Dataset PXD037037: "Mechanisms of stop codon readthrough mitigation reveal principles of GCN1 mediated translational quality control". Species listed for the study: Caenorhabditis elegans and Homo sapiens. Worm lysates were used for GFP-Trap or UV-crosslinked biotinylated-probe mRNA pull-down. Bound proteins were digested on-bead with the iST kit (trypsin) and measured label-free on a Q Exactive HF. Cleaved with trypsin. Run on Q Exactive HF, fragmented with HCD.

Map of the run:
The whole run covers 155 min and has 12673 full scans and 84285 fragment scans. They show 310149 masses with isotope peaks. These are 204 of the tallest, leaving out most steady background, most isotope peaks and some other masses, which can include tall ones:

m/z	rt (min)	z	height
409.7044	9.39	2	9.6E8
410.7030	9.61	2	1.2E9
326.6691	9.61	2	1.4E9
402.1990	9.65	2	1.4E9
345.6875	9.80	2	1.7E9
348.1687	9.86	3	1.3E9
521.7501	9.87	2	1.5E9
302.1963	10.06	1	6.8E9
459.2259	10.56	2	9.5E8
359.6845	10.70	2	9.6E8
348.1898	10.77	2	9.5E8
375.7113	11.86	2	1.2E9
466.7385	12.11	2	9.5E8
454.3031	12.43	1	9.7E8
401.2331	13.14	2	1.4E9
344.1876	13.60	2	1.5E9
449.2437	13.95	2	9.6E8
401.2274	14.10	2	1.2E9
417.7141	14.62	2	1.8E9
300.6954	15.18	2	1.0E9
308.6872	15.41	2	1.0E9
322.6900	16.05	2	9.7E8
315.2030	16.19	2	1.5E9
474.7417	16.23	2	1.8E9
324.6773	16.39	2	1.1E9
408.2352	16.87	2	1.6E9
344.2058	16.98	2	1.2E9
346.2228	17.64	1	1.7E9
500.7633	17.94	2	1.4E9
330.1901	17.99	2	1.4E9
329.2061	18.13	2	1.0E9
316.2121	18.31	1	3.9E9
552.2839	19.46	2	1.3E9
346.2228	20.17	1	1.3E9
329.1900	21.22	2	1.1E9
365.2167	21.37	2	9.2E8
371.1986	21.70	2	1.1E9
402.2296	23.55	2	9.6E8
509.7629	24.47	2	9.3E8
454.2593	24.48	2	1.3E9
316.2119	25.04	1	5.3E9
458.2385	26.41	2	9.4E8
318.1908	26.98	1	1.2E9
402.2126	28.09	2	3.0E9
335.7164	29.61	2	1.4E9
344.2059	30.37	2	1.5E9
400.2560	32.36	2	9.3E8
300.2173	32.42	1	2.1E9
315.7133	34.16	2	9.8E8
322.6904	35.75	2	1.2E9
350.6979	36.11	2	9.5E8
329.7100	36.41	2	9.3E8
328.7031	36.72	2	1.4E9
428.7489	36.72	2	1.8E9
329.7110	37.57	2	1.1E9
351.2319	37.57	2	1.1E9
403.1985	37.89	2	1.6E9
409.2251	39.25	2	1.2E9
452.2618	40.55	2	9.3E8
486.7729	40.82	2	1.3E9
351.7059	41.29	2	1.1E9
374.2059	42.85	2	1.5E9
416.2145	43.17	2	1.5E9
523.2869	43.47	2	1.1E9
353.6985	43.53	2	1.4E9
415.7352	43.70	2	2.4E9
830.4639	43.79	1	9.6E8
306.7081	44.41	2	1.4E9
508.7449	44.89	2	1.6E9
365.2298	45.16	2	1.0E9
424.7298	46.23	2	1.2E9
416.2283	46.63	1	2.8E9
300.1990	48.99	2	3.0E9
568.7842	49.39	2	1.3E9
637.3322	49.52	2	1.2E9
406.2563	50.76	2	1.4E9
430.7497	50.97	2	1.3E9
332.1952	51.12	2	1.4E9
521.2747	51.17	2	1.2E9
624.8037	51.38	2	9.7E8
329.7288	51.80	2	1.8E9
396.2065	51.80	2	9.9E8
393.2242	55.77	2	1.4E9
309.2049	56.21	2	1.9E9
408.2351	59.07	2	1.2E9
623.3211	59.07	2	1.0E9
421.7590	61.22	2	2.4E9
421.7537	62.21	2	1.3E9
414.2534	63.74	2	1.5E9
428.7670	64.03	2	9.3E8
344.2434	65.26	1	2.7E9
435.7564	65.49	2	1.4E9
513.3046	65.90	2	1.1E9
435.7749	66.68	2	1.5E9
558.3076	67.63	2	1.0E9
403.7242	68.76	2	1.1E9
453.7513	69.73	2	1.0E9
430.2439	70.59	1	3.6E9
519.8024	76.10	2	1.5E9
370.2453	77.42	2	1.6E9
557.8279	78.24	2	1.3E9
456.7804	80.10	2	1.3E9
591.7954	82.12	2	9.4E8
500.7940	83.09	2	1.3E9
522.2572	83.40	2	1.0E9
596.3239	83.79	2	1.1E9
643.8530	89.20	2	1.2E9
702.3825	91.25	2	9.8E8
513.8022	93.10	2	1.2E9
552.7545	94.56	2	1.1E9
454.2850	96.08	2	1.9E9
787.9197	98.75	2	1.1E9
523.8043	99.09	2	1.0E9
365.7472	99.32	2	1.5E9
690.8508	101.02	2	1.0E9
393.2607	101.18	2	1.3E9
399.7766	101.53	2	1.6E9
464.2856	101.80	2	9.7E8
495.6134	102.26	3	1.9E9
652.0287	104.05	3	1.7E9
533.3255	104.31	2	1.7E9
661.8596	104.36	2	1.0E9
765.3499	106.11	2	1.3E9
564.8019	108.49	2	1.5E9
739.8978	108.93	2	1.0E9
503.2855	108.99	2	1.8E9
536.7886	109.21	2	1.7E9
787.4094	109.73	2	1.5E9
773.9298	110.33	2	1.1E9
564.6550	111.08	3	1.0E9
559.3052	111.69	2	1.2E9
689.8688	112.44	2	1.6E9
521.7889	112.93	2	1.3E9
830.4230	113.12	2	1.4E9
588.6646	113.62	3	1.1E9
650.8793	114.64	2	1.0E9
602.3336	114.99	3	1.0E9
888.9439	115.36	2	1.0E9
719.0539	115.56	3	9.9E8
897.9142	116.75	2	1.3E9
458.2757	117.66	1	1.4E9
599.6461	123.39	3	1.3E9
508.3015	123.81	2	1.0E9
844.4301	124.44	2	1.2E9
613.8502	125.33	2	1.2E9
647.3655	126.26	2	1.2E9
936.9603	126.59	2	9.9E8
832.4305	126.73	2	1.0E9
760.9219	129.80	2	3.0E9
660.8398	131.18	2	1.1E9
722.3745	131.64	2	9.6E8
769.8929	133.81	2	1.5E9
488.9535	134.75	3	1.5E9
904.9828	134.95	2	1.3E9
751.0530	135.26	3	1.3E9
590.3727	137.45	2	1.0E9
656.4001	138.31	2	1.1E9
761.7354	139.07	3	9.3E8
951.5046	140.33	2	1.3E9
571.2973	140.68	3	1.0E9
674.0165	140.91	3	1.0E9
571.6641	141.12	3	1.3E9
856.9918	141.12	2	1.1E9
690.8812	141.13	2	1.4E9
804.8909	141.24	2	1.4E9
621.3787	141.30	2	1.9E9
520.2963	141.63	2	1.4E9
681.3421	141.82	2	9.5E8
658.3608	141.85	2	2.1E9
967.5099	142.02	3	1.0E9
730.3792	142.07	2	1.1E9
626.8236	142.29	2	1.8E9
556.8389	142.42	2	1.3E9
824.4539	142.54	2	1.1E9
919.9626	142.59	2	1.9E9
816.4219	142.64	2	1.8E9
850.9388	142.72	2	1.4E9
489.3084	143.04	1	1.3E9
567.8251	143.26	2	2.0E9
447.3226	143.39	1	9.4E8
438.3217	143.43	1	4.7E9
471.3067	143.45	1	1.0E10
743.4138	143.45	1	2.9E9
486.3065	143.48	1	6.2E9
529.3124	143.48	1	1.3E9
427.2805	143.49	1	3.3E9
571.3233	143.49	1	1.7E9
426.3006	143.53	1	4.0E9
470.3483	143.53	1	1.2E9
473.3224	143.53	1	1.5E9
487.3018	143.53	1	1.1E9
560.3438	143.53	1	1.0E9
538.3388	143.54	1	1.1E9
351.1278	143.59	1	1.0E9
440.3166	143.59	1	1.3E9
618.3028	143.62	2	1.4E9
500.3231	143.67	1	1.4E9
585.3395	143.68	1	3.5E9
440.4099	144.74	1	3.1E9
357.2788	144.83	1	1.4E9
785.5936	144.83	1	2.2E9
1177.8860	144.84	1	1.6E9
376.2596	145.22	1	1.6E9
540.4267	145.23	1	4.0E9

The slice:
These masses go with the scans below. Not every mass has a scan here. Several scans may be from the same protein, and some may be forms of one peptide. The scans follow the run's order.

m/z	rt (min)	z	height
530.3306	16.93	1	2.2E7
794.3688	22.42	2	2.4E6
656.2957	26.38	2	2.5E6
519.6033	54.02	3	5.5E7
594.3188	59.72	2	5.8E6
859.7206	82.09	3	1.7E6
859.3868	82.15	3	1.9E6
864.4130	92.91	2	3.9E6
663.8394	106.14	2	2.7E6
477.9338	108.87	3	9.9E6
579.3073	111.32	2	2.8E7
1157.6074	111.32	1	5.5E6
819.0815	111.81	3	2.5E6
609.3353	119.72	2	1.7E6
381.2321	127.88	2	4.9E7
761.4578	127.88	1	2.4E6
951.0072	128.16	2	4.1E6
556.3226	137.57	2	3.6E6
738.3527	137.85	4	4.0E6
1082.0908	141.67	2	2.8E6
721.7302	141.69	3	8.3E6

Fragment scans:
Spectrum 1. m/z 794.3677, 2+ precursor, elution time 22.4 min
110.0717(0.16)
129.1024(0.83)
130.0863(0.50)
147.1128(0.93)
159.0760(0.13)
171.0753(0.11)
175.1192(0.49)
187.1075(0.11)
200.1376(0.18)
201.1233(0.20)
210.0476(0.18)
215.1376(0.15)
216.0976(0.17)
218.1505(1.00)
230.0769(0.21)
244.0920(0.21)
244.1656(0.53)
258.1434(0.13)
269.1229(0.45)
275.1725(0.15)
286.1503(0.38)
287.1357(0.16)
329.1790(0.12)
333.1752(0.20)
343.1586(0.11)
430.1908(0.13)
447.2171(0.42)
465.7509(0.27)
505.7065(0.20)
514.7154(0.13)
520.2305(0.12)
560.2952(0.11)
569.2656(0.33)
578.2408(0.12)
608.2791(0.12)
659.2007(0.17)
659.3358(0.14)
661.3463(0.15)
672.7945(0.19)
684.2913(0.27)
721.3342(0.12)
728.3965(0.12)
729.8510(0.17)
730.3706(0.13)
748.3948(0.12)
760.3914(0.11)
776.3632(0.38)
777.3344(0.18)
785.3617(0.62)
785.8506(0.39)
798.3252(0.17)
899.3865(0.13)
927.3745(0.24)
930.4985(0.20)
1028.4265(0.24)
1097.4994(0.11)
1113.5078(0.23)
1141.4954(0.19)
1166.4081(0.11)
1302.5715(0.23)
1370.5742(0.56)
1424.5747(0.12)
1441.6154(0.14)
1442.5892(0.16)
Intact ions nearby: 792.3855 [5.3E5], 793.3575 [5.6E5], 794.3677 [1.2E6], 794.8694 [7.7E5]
Leading candidate: ERPADDNETINDAK [0.99]
Source protein: Uncharacterized protein (CELE_Y4C6A.4, Q8MXU0)
Annotated peaks:
  218.1505 y2
  147.1128 y1
  129.1024 y1-H2O
  785.3617 prec-H2O 2+
  1370.5742 b12
  130.0863 y1-NH3
  269.1229 b2-NH3
  447.2171 y4
  785.8506 prec-NH3 2+
  286.1503 b2
  569.2656 b5
  684.2913 b6
  927.3745 b8
  1028.4265 b9
  1113.5078 a10
  1302.5715 y12
  230.0769 internal DN
  244.0920 internal NE
  505.7065 b9-H2O 2+
  333.1752 y3
  201.1233 y2-NH3
  1141.4954 b10
  200.1376 y2-H2O
  729.8510 y13 2+
  216.0976 internal NE-CO
  798.3252 b7
  661.3463 y6
  215.1376 internal TI
  1441.6154 b13
  430.1908 y4-NH3
  514.7154 b9 2+
  899.3865 a8
  1424.5747 b13-NH3
  329.1790 internal TIN
  721.3342 y13-NH3 2+
  343.1586 internal IND
  560.2952 y5

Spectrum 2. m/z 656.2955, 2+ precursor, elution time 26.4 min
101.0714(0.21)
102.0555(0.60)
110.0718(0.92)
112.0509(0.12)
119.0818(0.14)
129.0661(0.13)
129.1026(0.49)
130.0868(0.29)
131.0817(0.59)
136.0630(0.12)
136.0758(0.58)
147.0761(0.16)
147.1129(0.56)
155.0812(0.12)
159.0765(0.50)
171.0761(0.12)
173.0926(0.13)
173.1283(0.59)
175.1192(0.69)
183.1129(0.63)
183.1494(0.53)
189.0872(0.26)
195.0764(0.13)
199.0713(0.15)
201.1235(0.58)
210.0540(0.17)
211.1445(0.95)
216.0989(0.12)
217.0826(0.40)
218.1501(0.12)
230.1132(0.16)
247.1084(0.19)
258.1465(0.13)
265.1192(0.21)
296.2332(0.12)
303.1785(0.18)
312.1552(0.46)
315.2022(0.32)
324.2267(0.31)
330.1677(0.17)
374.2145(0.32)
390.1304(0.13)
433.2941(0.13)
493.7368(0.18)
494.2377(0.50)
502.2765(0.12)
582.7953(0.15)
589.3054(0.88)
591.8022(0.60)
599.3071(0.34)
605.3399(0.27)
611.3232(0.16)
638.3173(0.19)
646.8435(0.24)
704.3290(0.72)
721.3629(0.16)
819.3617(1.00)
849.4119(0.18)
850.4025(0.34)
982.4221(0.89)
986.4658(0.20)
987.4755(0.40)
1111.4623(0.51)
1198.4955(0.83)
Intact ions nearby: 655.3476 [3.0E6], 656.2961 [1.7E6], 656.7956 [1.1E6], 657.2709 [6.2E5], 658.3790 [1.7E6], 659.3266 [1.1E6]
Leading candidate: ISEYDDSQAQR [0.99]
Source protein: VAB-10A protein (G5EEC3)
Annotated peaks:
  819.3617 y7
  982.4221 y8
  589.3054 y5
  1198.4955 y10
  704.3290 y6
  175.1192 y1
  183.1129 b2-H2O
  102.0555 imm. E
  173.1283 a2
  201.1235 b2
  136.0758 imm. Y
  1111.4623 y9
  312.1552 b3-H2O
  217.0826 internal SE
  374.2145 y3
  189.0872 internal SE-CO
  101.0714 imm. Q
  303.1785 y2
  330.1677 b3
  199.0713 internal SE-H2O
  502.2765 y4
  216.0989 internal SQ

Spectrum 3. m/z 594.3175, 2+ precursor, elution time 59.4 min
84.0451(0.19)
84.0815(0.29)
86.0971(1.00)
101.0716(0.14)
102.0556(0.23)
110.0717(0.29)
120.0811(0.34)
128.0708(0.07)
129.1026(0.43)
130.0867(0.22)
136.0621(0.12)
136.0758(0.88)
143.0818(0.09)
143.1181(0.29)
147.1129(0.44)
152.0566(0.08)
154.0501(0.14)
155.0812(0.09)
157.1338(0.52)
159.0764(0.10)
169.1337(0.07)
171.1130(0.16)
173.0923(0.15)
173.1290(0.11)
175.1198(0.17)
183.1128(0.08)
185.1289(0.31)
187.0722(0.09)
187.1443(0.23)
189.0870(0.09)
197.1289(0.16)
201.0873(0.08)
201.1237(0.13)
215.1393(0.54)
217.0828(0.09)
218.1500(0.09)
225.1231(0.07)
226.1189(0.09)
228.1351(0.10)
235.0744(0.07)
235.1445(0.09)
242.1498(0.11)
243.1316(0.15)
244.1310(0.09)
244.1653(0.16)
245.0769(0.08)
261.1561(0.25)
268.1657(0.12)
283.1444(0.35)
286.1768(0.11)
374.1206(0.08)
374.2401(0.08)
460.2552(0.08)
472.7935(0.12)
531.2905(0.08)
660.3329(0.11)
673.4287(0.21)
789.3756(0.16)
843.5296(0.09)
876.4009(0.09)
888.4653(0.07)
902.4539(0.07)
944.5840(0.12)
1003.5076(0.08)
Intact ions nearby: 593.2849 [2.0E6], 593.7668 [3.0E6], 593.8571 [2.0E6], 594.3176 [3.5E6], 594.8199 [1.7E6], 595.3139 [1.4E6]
Leading candidate: ALTLEEAAQNK [0.99]
Source protein: VAB-10A protein (G5EEC3)
Annotated peaks:
  86.0971 imm. L/I
  157.1338 a2
  147.1129 y1
  129.1026 y1-H2O
  185.1289 b2
  84.0815 imm. K-NH3
  261.1561 y2
  102.0556 imm. E
  130.0867 y1-NH3
  84.0451 imm. E-H2O
  789.3756 y7
  101.0716 imm. Q
  268.1657 b3-H2O
  286.1768 b3
  660.3329 y6
  244.1310 y2-NH3
  460.2552 y4
  1003.5076 y9
  531.2905 y5
  902.4539 y8

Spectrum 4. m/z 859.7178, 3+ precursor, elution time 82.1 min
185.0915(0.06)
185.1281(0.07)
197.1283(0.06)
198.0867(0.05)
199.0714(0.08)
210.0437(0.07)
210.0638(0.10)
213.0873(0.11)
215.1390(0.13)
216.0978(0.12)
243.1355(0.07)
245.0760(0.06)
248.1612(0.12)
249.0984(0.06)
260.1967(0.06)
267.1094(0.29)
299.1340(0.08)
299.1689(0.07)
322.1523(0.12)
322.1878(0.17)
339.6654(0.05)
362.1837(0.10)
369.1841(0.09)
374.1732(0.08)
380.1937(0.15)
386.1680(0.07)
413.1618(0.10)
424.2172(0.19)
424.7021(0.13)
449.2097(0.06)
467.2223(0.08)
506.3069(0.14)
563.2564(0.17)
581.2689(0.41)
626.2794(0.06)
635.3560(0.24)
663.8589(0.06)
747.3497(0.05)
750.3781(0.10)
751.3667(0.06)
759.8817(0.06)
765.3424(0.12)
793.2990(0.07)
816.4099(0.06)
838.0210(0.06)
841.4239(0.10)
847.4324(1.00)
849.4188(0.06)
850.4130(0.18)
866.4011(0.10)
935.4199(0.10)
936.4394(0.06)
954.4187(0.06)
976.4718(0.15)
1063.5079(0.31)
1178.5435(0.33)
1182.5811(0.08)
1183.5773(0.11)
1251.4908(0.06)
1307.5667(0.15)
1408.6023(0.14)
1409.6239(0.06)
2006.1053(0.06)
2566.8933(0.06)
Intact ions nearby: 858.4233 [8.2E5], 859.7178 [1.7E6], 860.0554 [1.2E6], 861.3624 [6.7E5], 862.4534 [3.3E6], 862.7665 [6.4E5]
Leading candidate: HEISNPSTSTNTEDSEPDEAIFR selected as M+1 [0.80]; or HEISNPSTSTN(deam)TEDSEPDEAIFR [0.20]
The extra dalton could be deamidation or an isotope peak.
Source protein: 5-cytosine rRNA methyltransferase nsun-4 (nsun-4, Q95XR2)
Annotated peaks (top candidate):
  847.4324 y7
  581.2689 b5
  1178.5435 y10
  1063.5079 y9
  267.1094 b2
  635.3560 y5
  424.2172 y7 2+
  322.1878 y2
  563.2564 b5-H2O
  976.4718 y8
  380.1937 b3
  1307.5667 y11
  1408.6023 y12
  506.3069 y4
  424.7021 b8-H2O 2+
  215.1390 internal EI-CO
  765.3424 b7
  216.0978 internal TN
  213.0873 internal PD
  935.4199 b9-H2O
  866.4011 b8
  750.3781 y6
  362.1837 b3-H2O
  467.2223 b4
  299.1340 internal SNP
  374.1732 b7-H2O 2+
  185.1281 internal AI
  243.1355 internal EI
  386.1680 internal SNPS
  185.0915 internal PS
  449.2097 b4-H2O
  245.0760 internal ED
  626.2794 b12-H2O 2+
  249.0984 b2-H2O
  747.3497 b7-H2O
  339.6654 b6 2+
  198.0867 internal TN-H2O

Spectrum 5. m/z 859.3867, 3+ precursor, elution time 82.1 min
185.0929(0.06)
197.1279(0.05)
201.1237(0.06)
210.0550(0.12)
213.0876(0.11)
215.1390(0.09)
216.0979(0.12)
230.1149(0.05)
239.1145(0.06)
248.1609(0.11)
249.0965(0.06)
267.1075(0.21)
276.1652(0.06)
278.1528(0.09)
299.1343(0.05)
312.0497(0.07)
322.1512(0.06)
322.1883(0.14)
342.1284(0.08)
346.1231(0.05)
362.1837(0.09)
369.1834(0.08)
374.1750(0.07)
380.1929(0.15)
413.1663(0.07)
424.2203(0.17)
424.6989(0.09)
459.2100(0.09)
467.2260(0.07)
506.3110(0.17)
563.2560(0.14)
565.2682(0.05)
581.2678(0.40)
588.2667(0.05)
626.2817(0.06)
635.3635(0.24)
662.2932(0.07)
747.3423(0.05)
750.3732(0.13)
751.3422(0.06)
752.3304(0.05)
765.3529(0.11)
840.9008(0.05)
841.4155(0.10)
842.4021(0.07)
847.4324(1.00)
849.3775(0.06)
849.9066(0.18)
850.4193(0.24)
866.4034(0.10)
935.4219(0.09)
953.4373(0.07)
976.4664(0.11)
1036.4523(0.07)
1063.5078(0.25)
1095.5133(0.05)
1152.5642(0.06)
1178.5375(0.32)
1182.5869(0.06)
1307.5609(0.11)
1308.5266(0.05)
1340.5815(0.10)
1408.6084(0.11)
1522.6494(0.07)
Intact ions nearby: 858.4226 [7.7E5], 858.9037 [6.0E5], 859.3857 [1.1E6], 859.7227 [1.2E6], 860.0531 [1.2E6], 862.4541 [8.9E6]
Leading candidate: HEISNPSTSTNTEDSEPDEAIFR [0.99]
Source protein: 5-cytosine rRNA methyltransferase nsun-4 (nsun-4, Q95XR2)
Annotated peaks:
  847.4324 y7
  581.2678 b5
  1178.5375 y10
  1063.5078 y9
  267.1075 b2
  506.3110 y4
  424.2203 y7 2+
  380.1929 b3
  563.2560 b5-H2O
  322.1883 y2
  750.3732 y6
  216.0979 internal TN
  213.0876 internal PD
  976.4664 y8
  1307.5609 y11
  1408.6084 y12
  765.3529 b7
  866.4034 b8
  362.1837 b3-H2O
  935.4219 b9-H2O
  424.6989 b8-H2O 2+
  342.1284 internal EPD
  374.1750 b7-H2O 2+
  1522.6494 y13
  467.2260 b4
  413.1663 internal PDEA
  953.4373 b9
  626.2817 b12-H2O 2+
  849.3775 b8-NH3
  185.0929 internal PS
  239.1145 a2
  201.1237 internal IS
  249.0965 b2-H2O
  299.1343 internal SNP
  588.2667 internal PSTSTN
  346.1231 internal TED
  747.3423 b7-H2O

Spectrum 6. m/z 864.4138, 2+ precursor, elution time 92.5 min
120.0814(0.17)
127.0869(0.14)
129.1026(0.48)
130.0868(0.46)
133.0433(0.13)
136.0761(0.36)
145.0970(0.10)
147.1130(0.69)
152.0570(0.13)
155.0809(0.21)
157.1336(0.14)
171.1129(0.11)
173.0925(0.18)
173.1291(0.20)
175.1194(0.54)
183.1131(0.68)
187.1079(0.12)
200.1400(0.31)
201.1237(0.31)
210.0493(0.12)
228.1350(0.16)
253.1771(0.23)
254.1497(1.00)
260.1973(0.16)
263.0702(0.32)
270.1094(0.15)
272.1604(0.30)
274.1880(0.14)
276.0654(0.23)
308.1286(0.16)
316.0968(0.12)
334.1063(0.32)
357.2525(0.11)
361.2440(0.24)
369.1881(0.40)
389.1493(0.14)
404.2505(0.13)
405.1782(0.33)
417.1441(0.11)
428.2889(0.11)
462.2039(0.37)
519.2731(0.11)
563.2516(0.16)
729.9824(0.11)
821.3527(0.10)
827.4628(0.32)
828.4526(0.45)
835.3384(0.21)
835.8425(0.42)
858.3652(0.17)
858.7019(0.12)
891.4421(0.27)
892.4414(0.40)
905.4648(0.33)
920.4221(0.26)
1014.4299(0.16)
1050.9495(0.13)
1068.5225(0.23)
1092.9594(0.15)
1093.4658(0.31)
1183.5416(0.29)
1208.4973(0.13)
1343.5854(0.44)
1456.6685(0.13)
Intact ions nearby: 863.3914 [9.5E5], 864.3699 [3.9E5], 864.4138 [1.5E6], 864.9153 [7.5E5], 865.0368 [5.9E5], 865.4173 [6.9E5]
Leading candidate: VTALC(cam)DYSDENVTIK [0.99]
Source protein: VAB-10A protein (G5EEC3)
Annotated peaks:
  254.1497 b3-H2O
  147.1130 y1
  183.1131 b2-H2O
  129.1026 y1-H2O
  130.0868 y1-NH3
  1343.5854 y11
  136.0761 imm. Y
  905.4648 y8
  201.1237 b2
  272.1604 b3
  1183.5416 y10
  361.2440 y3
  1068.5225 y9
  173.1291 a2
  260.1973 y2
  389.1493 internal LC(cam)D
  1456.6685 y12
  133.0433 imm. C(cam)

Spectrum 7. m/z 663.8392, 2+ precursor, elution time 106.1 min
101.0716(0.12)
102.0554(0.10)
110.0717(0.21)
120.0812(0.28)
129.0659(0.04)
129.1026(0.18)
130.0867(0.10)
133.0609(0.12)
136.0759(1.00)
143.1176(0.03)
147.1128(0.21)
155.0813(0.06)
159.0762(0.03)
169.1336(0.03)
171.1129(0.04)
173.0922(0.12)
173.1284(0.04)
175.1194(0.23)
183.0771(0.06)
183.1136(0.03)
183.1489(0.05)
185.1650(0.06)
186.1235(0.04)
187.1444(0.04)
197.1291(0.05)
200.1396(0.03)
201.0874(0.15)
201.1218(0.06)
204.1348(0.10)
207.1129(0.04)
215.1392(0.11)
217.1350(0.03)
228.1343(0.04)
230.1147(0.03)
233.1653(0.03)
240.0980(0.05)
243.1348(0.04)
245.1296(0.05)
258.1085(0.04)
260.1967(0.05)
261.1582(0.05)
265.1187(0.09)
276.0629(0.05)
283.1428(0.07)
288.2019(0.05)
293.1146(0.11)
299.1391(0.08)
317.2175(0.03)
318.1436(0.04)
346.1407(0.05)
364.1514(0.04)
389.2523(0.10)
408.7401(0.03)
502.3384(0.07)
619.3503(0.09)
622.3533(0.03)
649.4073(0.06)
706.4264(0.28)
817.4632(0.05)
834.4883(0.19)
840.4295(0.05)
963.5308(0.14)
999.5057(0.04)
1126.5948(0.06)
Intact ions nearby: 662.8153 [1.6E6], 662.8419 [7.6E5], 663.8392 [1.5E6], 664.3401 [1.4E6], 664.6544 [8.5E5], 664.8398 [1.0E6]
Leading candidate: EAYEQGFITLR [0.99]
Source protein: VAB-10A protein (G5EEC3)
Annotated peaks:
  136.0759 imm. Y
  706.4264 y6
  120.0812 imm. F
  175.1194 y1
  834.4883 y7
  201.0874 b2
  963.5308 y8
  173.0922 a2
  101.0716 imm. Q
  293.1146 internal YE
  215.1392 internal IT
  389.2523 y3
  102.0554 a1
  265.1187 internal YE-CO
  502.3384 y4
  1126.5948 y9
  183.0771 b2-H2O
  649.4073 y5
  817.4632 y7-NH3
  240.0980 internal EQ-H2O
  288.2019 y2
  346.1407 b3-H2O
  197.1291 internal IT-H2O
  364.1514 b3
  258.1085 internal EQ
  187.1444 internal IT-CO
  230.1147 internal EQ-CO
  408.7401 y7-H2O 2+

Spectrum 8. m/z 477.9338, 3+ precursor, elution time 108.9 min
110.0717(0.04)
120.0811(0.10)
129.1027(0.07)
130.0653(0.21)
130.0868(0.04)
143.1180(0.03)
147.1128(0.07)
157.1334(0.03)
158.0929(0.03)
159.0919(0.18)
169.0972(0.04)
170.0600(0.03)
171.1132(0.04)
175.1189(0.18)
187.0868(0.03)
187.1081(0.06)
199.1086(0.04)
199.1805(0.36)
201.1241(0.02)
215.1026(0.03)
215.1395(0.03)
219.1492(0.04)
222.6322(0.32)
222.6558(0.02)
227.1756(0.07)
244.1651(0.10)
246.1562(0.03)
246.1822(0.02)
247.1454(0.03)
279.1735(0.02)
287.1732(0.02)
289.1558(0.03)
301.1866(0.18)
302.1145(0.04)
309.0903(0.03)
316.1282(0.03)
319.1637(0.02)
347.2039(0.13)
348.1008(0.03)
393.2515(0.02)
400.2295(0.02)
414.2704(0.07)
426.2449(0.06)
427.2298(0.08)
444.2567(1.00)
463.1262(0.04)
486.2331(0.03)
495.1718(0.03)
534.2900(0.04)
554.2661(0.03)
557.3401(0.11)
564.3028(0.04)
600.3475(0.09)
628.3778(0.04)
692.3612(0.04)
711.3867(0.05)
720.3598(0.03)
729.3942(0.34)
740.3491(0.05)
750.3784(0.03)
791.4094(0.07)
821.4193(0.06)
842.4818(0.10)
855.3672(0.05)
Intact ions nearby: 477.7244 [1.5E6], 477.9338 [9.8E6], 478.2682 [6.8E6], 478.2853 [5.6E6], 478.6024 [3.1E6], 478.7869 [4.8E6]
Leading candidate: not identified

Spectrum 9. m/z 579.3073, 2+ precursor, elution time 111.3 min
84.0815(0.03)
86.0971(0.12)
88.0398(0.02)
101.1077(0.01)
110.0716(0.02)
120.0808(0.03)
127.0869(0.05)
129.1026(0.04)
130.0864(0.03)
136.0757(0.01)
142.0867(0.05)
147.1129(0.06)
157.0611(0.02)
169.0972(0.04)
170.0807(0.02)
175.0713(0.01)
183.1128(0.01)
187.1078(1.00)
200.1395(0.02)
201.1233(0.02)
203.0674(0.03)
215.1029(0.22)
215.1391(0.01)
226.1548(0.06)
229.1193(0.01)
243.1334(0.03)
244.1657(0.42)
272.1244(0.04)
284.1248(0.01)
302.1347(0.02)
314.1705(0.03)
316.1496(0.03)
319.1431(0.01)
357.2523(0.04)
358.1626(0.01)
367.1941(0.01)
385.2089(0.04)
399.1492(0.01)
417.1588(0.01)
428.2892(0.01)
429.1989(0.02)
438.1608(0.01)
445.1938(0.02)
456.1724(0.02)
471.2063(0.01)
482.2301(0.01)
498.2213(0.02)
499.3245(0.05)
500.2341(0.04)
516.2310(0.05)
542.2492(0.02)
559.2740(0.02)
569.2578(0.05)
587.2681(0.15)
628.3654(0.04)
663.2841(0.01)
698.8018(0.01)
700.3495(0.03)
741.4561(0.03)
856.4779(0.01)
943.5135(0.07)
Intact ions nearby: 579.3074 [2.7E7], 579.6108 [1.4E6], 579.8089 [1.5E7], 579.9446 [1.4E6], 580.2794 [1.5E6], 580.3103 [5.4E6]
Leading candidate: DVSDLEAAIPK [0.99]
Source protein: Pescadillo homolog (lpd-7, Q95Y89)
Annotated peaks:
  187.1078 a2
  244.1657 y2
  215.1029 b2
  86.0971 imm. L/I
  943.5135 y9
  226.1548 y2-H2O
  147.1129 y1
  499.3245 y5
  385.2089 internal LEAA
  628.3654 y6
  129.1026 y1-H2O
  272.1244 internal EAA
  357.2523 y3
  316.1496 internal SDL
  243.1334 internal LE
  203.0674 internal SD
  314.1705 internal LEA
  741.4561 y7
  84.0815 imm. K-NH3
  130.0864 y1-NH3
  429.1989 internal DLEA
  445.1938 internal SDLE
  88.0398 a1
  302.1347 b3
  201.1233 internal DL-CO
  229.1193 internal DL
  358.1626 internal DLE
  856.4779 y8
  175.0713 internal SD-CO
  284.1248 b3-H2O
  101.1077 imm. K
  428.2892 y4
  417.1588 b4
  399.1492 b4-H2O
  215.1391 internal LE-CO

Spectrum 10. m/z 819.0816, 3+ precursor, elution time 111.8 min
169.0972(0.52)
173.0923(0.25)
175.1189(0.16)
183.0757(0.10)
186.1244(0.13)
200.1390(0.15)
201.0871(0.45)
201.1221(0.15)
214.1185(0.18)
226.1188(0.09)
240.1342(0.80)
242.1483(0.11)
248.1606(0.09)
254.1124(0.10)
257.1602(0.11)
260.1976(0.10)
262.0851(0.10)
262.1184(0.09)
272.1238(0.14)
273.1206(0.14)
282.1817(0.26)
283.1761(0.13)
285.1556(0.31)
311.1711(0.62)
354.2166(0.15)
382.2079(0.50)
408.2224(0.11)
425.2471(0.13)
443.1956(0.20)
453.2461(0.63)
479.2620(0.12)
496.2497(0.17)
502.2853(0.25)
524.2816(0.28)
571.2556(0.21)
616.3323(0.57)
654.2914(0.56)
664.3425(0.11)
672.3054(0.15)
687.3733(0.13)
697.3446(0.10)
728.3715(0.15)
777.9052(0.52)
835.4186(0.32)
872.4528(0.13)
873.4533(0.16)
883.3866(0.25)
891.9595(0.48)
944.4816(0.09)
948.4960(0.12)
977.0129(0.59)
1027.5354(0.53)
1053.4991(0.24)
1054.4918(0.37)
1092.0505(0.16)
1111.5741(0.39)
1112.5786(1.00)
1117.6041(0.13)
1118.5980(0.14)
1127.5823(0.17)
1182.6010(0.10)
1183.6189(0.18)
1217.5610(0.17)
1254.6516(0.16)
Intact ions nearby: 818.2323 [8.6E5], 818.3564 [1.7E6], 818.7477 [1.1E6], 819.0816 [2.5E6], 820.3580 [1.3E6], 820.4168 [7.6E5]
Leading candidate: EAAETGLLDVQTGEIVNPDNGRR selected as M+1 [0.99]
Source protein: VAB-10A protein (G5EEC3)
Annotated peaks:
  311.1711 internal VNP
  977.0129 y18 2+
  1027.5354 y19 2+
  777.9052 y14 2+
  891.9595 y16 2+
  201.0871 b2
  835.4186 y15 2+
  173.0923 a2
  502.2853 y4
  1127.5823 y21 2+
  175.1189 y1
  1092.0505 y20 2+
  728.3715 y13 2+
  272.1238 b3
  948.4960 y17 2+
  664.3425 y12 2+
  697.3446 y6-NH3
  254.1124 b3-H2O
  183.0757 b2-H2O

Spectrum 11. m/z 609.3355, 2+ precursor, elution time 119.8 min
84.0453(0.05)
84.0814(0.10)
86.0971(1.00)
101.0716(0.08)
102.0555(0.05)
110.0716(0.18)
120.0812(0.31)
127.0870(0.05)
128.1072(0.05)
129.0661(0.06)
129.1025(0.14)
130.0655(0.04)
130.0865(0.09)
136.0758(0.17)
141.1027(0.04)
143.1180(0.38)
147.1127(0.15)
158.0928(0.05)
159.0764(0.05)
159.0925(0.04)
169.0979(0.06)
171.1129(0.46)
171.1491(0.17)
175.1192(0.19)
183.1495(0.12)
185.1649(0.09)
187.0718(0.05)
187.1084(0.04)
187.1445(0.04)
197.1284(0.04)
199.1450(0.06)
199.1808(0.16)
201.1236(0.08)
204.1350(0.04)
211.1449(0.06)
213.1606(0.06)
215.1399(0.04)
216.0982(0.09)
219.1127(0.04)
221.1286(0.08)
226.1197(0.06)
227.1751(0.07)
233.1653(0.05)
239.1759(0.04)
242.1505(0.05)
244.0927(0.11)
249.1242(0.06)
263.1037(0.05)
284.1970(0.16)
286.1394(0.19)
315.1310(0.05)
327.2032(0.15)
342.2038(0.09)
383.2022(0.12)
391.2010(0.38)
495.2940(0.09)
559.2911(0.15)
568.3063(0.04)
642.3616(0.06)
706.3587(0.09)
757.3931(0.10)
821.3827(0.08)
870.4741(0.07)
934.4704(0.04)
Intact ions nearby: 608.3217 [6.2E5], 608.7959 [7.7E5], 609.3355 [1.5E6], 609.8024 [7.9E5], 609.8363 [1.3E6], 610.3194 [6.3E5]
Leading candidate: AVLLDFPAPM(ox)K [0.99]
Source protein: 5-cytosine rRNA methyltransferase nsun-4 (nsun-4, Q95XR2)
Annotated peaks:
  86.0971 imm. L/I
  171.1129 b2
  143.1180 a2
  391.2010 y3
  120.0812 imm. F
  284.1970 b3
  199.1808 internal LL-CO
  559.2911 y5
  147.1127 y1
  327.2032 y3-CH4SO
  129.1025 y1-H2O
  757.3931 y7-CH4SO
  84.0814 imm. K-NH3
  495.2940 y5-CH4SO
  130.0865 y1-NH3
  342.2038 internal LLD
  706.3587 y6
  185.1649 internal VL-CO
  821.3827 y7
  227.1751 internal LL
  870.4741 y8-CH4SO
  642.3616 y6-CH4SO
  169.0979 internal PA
  213.1606 internal VL
  263.1037 internal DF
  141.1027 internal PA-CO
  934.4704 y8

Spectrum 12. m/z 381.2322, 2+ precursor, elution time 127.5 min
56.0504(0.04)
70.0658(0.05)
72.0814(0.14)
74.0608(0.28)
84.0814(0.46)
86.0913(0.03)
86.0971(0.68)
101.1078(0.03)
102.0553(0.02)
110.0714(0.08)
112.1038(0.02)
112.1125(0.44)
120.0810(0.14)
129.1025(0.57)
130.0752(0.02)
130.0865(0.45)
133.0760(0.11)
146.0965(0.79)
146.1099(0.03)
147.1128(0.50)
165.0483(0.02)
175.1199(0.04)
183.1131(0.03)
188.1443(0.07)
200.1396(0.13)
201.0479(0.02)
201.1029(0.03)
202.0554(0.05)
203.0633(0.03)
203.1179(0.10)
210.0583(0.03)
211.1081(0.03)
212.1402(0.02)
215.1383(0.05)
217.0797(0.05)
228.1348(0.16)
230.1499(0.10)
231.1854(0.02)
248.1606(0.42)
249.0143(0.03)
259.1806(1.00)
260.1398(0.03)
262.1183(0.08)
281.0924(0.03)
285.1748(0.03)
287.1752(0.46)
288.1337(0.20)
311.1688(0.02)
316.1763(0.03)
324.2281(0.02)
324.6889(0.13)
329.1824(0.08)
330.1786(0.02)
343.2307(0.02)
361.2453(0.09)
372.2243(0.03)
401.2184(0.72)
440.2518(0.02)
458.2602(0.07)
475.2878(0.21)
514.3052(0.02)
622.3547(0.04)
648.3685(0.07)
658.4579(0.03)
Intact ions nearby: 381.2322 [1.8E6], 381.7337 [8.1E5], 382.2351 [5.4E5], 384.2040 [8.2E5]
Leading candidate: TKGNLTK [0.95]
Source protein: Transcription factor sma-9 (sma-9, Q7JM44) (or a close relative)
Annotated peaks:
  259.1806 a3
  401.2184 b4
  86.0971 imm. L/I
  129.1025 y1-H2O
  147.1128 y1
  84.0814 imm. K-NH3
  287.1752 b3
  130.0865 y1-NH3
  248.1606 y2
  74.0608 a1
  475.2878 y4
  228.1348 internal NL
  200.1396 internal NL-CO
  230.1499 b2
  361.2453 y3
  329.1824 internal NLT
  458.2602 y4-NH3
  215.1383 internal LT
  101.1078 imm. K
  372.2243 prec-H2O 2+
  212.1402 b2-H2O
  343.2307 y3-H2O

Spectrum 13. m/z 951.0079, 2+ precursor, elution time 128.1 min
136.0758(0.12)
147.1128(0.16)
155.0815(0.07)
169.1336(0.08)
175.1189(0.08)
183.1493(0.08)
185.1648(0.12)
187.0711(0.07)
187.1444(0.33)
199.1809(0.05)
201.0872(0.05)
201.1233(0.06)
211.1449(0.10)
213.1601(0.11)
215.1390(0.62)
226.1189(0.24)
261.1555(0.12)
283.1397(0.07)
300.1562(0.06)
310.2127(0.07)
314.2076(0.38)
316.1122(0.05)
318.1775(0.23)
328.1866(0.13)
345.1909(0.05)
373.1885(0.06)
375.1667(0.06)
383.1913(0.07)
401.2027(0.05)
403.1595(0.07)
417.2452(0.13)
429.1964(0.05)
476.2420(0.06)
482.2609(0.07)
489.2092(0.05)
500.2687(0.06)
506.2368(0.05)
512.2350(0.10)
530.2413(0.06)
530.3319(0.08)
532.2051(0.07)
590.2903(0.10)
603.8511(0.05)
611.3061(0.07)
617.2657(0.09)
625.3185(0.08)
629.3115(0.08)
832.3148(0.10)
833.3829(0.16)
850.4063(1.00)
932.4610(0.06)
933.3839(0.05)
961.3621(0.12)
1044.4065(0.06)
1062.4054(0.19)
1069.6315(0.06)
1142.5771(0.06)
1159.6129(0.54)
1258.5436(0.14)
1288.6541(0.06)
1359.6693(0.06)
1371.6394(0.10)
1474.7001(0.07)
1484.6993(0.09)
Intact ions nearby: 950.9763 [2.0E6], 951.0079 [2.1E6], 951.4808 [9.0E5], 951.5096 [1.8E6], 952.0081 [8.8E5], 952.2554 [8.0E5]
Leading candidate: TIVIDAEPLVPYNNQSK [0.99]
Source protein: VAB-10A protein (G5EEC3)
Annotated peaks:
  850.4063 y7
  215.1390 b2
  1159.6129 y10
  314.2076 b3
  187.1444 a2
  147.1128 y1
  833.3829 y7-NH3
  328.1866 internal VID
  136.0758 imm. Y
  185.1648 internal IV-CO
  213.1601 internal IV
  211.1449 internal PL
  590.2903 y5
  617.2657 internal PYNNQ
  183.1493 internal PL-CO
  310.2127 internal PLV
  187.0711 internal DA
  375.1667 internal PYN
  300.1562 internal IDA
  476.2420 y4
  1142.5771 y10-NH3
  1288.6541 y11
  201.0872 internal AE
  316.1122 internal DAE
  489.2092 internal PYNN
  429.1964 internal IDAE

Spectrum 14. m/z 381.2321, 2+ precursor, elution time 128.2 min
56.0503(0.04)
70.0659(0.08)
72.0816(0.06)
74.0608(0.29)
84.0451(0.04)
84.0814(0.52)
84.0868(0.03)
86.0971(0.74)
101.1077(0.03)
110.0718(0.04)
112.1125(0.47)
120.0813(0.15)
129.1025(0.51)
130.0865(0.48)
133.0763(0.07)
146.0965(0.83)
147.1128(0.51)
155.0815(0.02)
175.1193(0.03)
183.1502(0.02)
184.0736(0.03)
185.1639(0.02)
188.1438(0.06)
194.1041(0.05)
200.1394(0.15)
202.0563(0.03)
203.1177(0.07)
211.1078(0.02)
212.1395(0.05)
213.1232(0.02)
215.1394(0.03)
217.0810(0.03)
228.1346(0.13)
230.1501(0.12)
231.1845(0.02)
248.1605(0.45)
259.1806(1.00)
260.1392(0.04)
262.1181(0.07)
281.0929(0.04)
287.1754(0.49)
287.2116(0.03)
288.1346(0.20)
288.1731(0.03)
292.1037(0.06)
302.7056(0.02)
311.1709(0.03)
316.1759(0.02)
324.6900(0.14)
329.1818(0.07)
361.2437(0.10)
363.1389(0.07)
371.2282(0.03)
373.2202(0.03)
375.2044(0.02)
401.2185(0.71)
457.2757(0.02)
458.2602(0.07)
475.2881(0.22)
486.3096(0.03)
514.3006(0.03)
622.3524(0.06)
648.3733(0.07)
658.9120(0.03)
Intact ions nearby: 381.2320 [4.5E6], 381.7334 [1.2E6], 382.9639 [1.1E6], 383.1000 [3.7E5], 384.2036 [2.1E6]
Same precursor as scan 12. Shared peaks include that scan's b2, b3, b4, y1, y2, y3 and y4.
Leading candidate: TKGNLTK [0.95]
Source protein: Transcription factor sma-9 (sma-9, Q7JM44) (or a close relative)
Annotated peaks:
  259.1806 a3
  86.0971 imm. L/I
  401.2185 b4
  84.0814 imm. K-NH3
  147.1128 y1
  129.1025 y1-H2O
  287.1754 b3
  130.0865 y1-NH3
  248.1605 y2
  74.0608 a1
  475.2881 y4
  200.1394 internal NL-CO
  228.1346 internal NL
  230.1501 b2
  361.2437 y3
  458.2602 y4-NH3
  329.1818 internal NLT
  212.1395 b2-H2O
  311.1709 internal NLT-H2O
  514.3006 b5
  101.1077 imm. K
  215.1394 internal LT
  373.2202 a4
  457.2757 y4-H2O
  213.1232 b2-NH3

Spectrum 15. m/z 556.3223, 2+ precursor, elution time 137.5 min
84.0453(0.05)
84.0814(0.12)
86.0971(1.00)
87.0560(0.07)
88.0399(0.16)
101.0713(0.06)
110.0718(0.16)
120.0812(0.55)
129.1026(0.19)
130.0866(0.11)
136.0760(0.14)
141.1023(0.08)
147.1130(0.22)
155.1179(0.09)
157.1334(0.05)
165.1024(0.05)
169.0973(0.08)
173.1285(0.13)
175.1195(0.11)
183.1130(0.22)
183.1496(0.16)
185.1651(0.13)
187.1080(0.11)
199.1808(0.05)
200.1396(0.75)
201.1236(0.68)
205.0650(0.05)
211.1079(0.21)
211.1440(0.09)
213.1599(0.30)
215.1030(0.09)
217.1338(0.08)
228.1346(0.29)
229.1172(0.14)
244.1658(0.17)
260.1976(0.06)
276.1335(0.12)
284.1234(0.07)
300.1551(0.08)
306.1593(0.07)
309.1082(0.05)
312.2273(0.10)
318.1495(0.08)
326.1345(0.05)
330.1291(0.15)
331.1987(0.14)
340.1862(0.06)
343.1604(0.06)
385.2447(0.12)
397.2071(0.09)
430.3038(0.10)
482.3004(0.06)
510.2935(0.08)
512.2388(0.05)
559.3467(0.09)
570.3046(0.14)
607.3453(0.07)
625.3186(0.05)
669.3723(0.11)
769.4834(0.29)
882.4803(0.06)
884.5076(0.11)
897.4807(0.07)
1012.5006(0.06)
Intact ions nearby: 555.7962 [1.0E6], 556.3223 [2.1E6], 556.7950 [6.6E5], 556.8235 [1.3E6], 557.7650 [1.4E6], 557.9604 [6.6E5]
Leading candidate: NLDPIEGLLK [0.99]
Source protein: Vacuolar protein sorting-associated protein 33A (vps-33.1, P34260)
Annotated peaks:
  86.0971 imm. L/I
  200.1396 a2
  228.1346 b2
  769.4834 y7
  147.1130 y1
  211.1079 b2-NH3
  129.1026 y1-H2O
  88.0399 imm. D
  385.2447 y7 2+
  84.0814 imm. K-NH3
  130.0866 y1-NH3
  884.5076 y8
  430.3038 y4
  559.3467 y5
  397.2071 internal PIEG
  300.1551 internal IEG
  510.2935 internal PIEGL
  87.0560 a1
  260.1976 y2
  340.1862 internal PIE
  343.1604 b3
  84.0453 imm. E-H2O
  326.1345 b3-NH3
Likely co-fragmented peptide: VDDLVTFFR, 2+, precursor 556.29. Ions: y1 175.1195, b2 215.1030, b3 330.1291, y4 570.3046, y5 669.3723, y7 897.4807

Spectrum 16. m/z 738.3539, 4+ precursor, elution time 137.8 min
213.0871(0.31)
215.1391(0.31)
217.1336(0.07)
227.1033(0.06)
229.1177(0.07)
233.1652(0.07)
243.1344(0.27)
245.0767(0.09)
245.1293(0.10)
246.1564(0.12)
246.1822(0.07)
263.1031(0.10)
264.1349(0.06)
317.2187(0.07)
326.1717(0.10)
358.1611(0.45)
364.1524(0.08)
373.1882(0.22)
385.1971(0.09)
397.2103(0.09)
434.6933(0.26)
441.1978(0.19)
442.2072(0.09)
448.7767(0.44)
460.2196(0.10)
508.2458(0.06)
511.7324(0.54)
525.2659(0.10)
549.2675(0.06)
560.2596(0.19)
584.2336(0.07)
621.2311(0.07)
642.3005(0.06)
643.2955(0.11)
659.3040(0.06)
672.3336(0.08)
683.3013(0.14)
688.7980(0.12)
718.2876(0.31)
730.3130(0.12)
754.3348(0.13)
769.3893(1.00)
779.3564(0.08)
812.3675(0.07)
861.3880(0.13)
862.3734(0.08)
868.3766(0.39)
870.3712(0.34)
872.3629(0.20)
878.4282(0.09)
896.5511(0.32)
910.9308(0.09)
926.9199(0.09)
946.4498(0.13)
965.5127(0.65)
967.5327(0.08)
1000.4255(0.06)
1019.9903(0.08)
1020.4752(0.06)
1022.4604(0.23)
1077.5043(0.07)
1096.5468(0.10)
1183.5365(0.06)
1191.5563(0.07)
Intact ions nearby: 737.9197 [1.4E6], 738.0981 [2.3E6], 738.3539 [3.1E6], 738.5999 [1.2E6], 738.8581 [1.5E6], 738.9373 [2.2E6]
Leading candidate: LEDLPDLDFAVVSHDHYDHLDADAVK selected as M+1 [0.90]
Source protein: N-acyl-phosphatidylethanolamine-hydrolyzing phospholipase D 1 (nape-1, Q965X7) (or a close relative)
Annotated peaks:
  358.1611 b3
  215.1391 a2
  243.1344 b2
  946.4498 y17 2+
  861.3880 y15 2+
  910.9308 y16 2+
  1019.9903 y18 2+
  317.2187 y3
  1077.5043 y19 2+
  1191.5563 y21 2+
  246.1822 y2
  642.3005 y11 2+

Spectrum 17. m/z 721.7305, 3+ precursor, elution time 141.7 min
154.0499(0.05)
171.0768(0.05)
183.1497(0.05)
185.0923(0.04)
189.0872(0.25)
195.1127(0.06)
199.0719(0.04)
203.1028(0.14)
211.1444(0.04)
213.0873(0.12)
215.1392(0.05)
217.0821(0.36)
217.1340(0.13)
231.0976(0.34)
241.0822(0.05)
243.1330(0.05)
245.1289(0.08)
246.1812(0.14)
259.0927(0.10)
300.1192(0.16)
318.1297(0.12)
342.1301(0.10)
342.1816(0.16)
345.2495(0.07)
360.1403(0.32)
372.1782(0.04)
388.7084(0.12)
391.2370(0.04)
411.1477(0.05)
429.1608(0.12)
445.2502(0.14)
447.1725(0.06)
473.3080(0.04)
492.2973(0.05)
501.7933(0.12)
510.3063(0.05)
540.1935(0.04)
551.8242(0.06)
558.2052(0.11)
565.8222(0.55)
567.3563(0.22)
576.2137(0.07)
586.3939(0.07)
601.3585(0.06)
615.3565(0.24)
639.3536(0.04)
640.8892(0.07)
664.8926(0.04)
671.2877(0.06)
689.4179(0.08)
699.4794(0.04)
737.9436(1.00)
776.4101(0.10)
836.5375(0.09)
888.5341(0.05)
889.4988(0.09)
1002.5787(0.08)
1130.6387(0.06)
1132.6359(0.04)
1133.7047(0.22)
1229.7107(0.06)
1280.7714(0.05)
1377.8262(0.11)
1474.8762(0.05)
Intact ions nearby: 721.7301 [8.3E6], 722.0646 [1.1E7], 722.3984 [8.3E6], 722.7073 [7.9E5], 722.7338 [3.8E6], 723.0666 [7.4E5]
Leading candidate: SETEELPPFPTVHILQVVK [0.99]
Source protein: Signal recognition particle subunit SRP68 (srpa-68, Q20822)
Annotated peaks:
  737.9436 y13 2+
  217.0821 b2
  231.0976 internal ET
  360.1403 internal ETE
  189.0872 a2
  1133.7047 y10
  567.3563 y10 2+
  300.1192 b3-H2O
  342.1816 internal PPF
  246.1812 y2
  203.1028 internal ET-CO
  217.1340 internal PF-CO
  318.1297 b3
  213.0873 internal ET-H2O
  429.1608 b4-H2O
  1377.8262 y12
  558.2052 b5-H2O
  259.0927 internal EE
  342.1301 internal ETE-H2O
  836.5375 y7
  245.1289 internal PF
  689.4179 y12 2+
  345.2495 y3
  586.3939 y5
  576.2137 b5
  640.8892 y11 2+
  447.1725 b4
  671.2877 b6-H2O
  195.1127 internal PP
  183.1497 internal LP-CO
  1280.7714 y11
  1474.8762 y13
  241.0822 internal EE-H2O
  215.1392 internal EL-CO
  243.1330 internal EL
  473.3080 y4
  699.4794 y6
  372.1782 internal EEL
  199.0719 b2-H2O
  639.3536 internal PPFPTV
  211.1444 internal LP

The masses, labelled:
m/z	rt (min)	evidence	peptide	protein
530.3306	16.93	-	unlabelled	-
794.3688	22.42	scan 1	ERPADDNETINDAK	Uncharacterized protein (Q8MXU0)
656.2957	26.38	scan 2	ISEYDDSQAQR	VAB-10A protein (G5EEC3)
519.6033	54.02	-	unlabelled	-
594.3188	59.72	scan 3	ALTLEEAAQNK	VAB-10A protein (G5EEC3)
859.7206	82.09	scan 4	HEISNPSTSTNTEDSEPDEAIFR selected as M+1 (uncertain)	nsun-4
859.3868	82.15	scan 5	HEISNPSTSTNTEDSEPDEAIFR	nsun-4
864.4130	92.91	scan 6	VTALC(cam)DYSDENVTIK	VAB-10A protein (G5EEC3)
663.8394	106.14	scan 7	EAYEQGFITLR	VAB-10A protein (G5EEC3)
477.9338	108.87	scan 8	unlabelled	-
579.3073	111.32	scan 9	DVSDLEAAIPK	lpd-7
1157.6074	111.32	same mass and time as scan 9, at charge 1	DVSDLEAAIPK	lpd-7
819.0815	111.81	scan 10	EAAETGLLDVQTGEIVNPDNGRR selected as M+1	VAB-10A protein (G5EEC3)
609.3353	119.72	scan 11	AVLLDFPAPM(ox)K	nsun-4
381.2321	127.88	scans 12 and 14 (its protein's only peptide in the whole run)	TKGNLTK	sma-9 (or a close relative) (rests on one peptide)
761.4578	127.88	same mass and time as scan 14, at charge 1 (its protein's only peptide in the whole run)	TKGNLTK	sma-9 (or a close relative) (rests on one peptide)
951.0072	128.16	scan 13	TIVIDAEPLVPYNNQSK	VAB-10A protein (G5EEC3)
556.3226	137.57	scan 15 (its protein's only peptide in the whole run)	NLDPIEGLLK	vps-33.1 (rests on one peptide)
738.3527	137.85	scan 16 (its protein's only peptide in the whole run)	LEDLPDLDFAVVSHDHYDHLDADAVK selected as M+1	nape-1 (or a close relative) (rests on one peptide)
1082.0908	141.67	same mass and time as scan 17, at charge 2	SETEELPPFPTVHILQVVK	srpa-68
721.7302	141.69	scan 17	SETEELPPFPTVHILQVVK	srpa-68

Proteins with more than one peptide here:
- Scans 2, 3, 6, 7, 10 and 13: 6 peptides of VAB-10A protein (G5EEC3). These scans cover residues 822-836, 1818-1828, 2025-2035, 2283-2299, 3206-3216 and 3301-3323 of its 3436 residues.
- Scans 4, 5 and 11: 2 peptides of 5-cytosine rRNA methyltransferase nsun-4 (nsun-4, Q95XR2). These scans cover residues 128-150 and 216-226 of its 465 residues.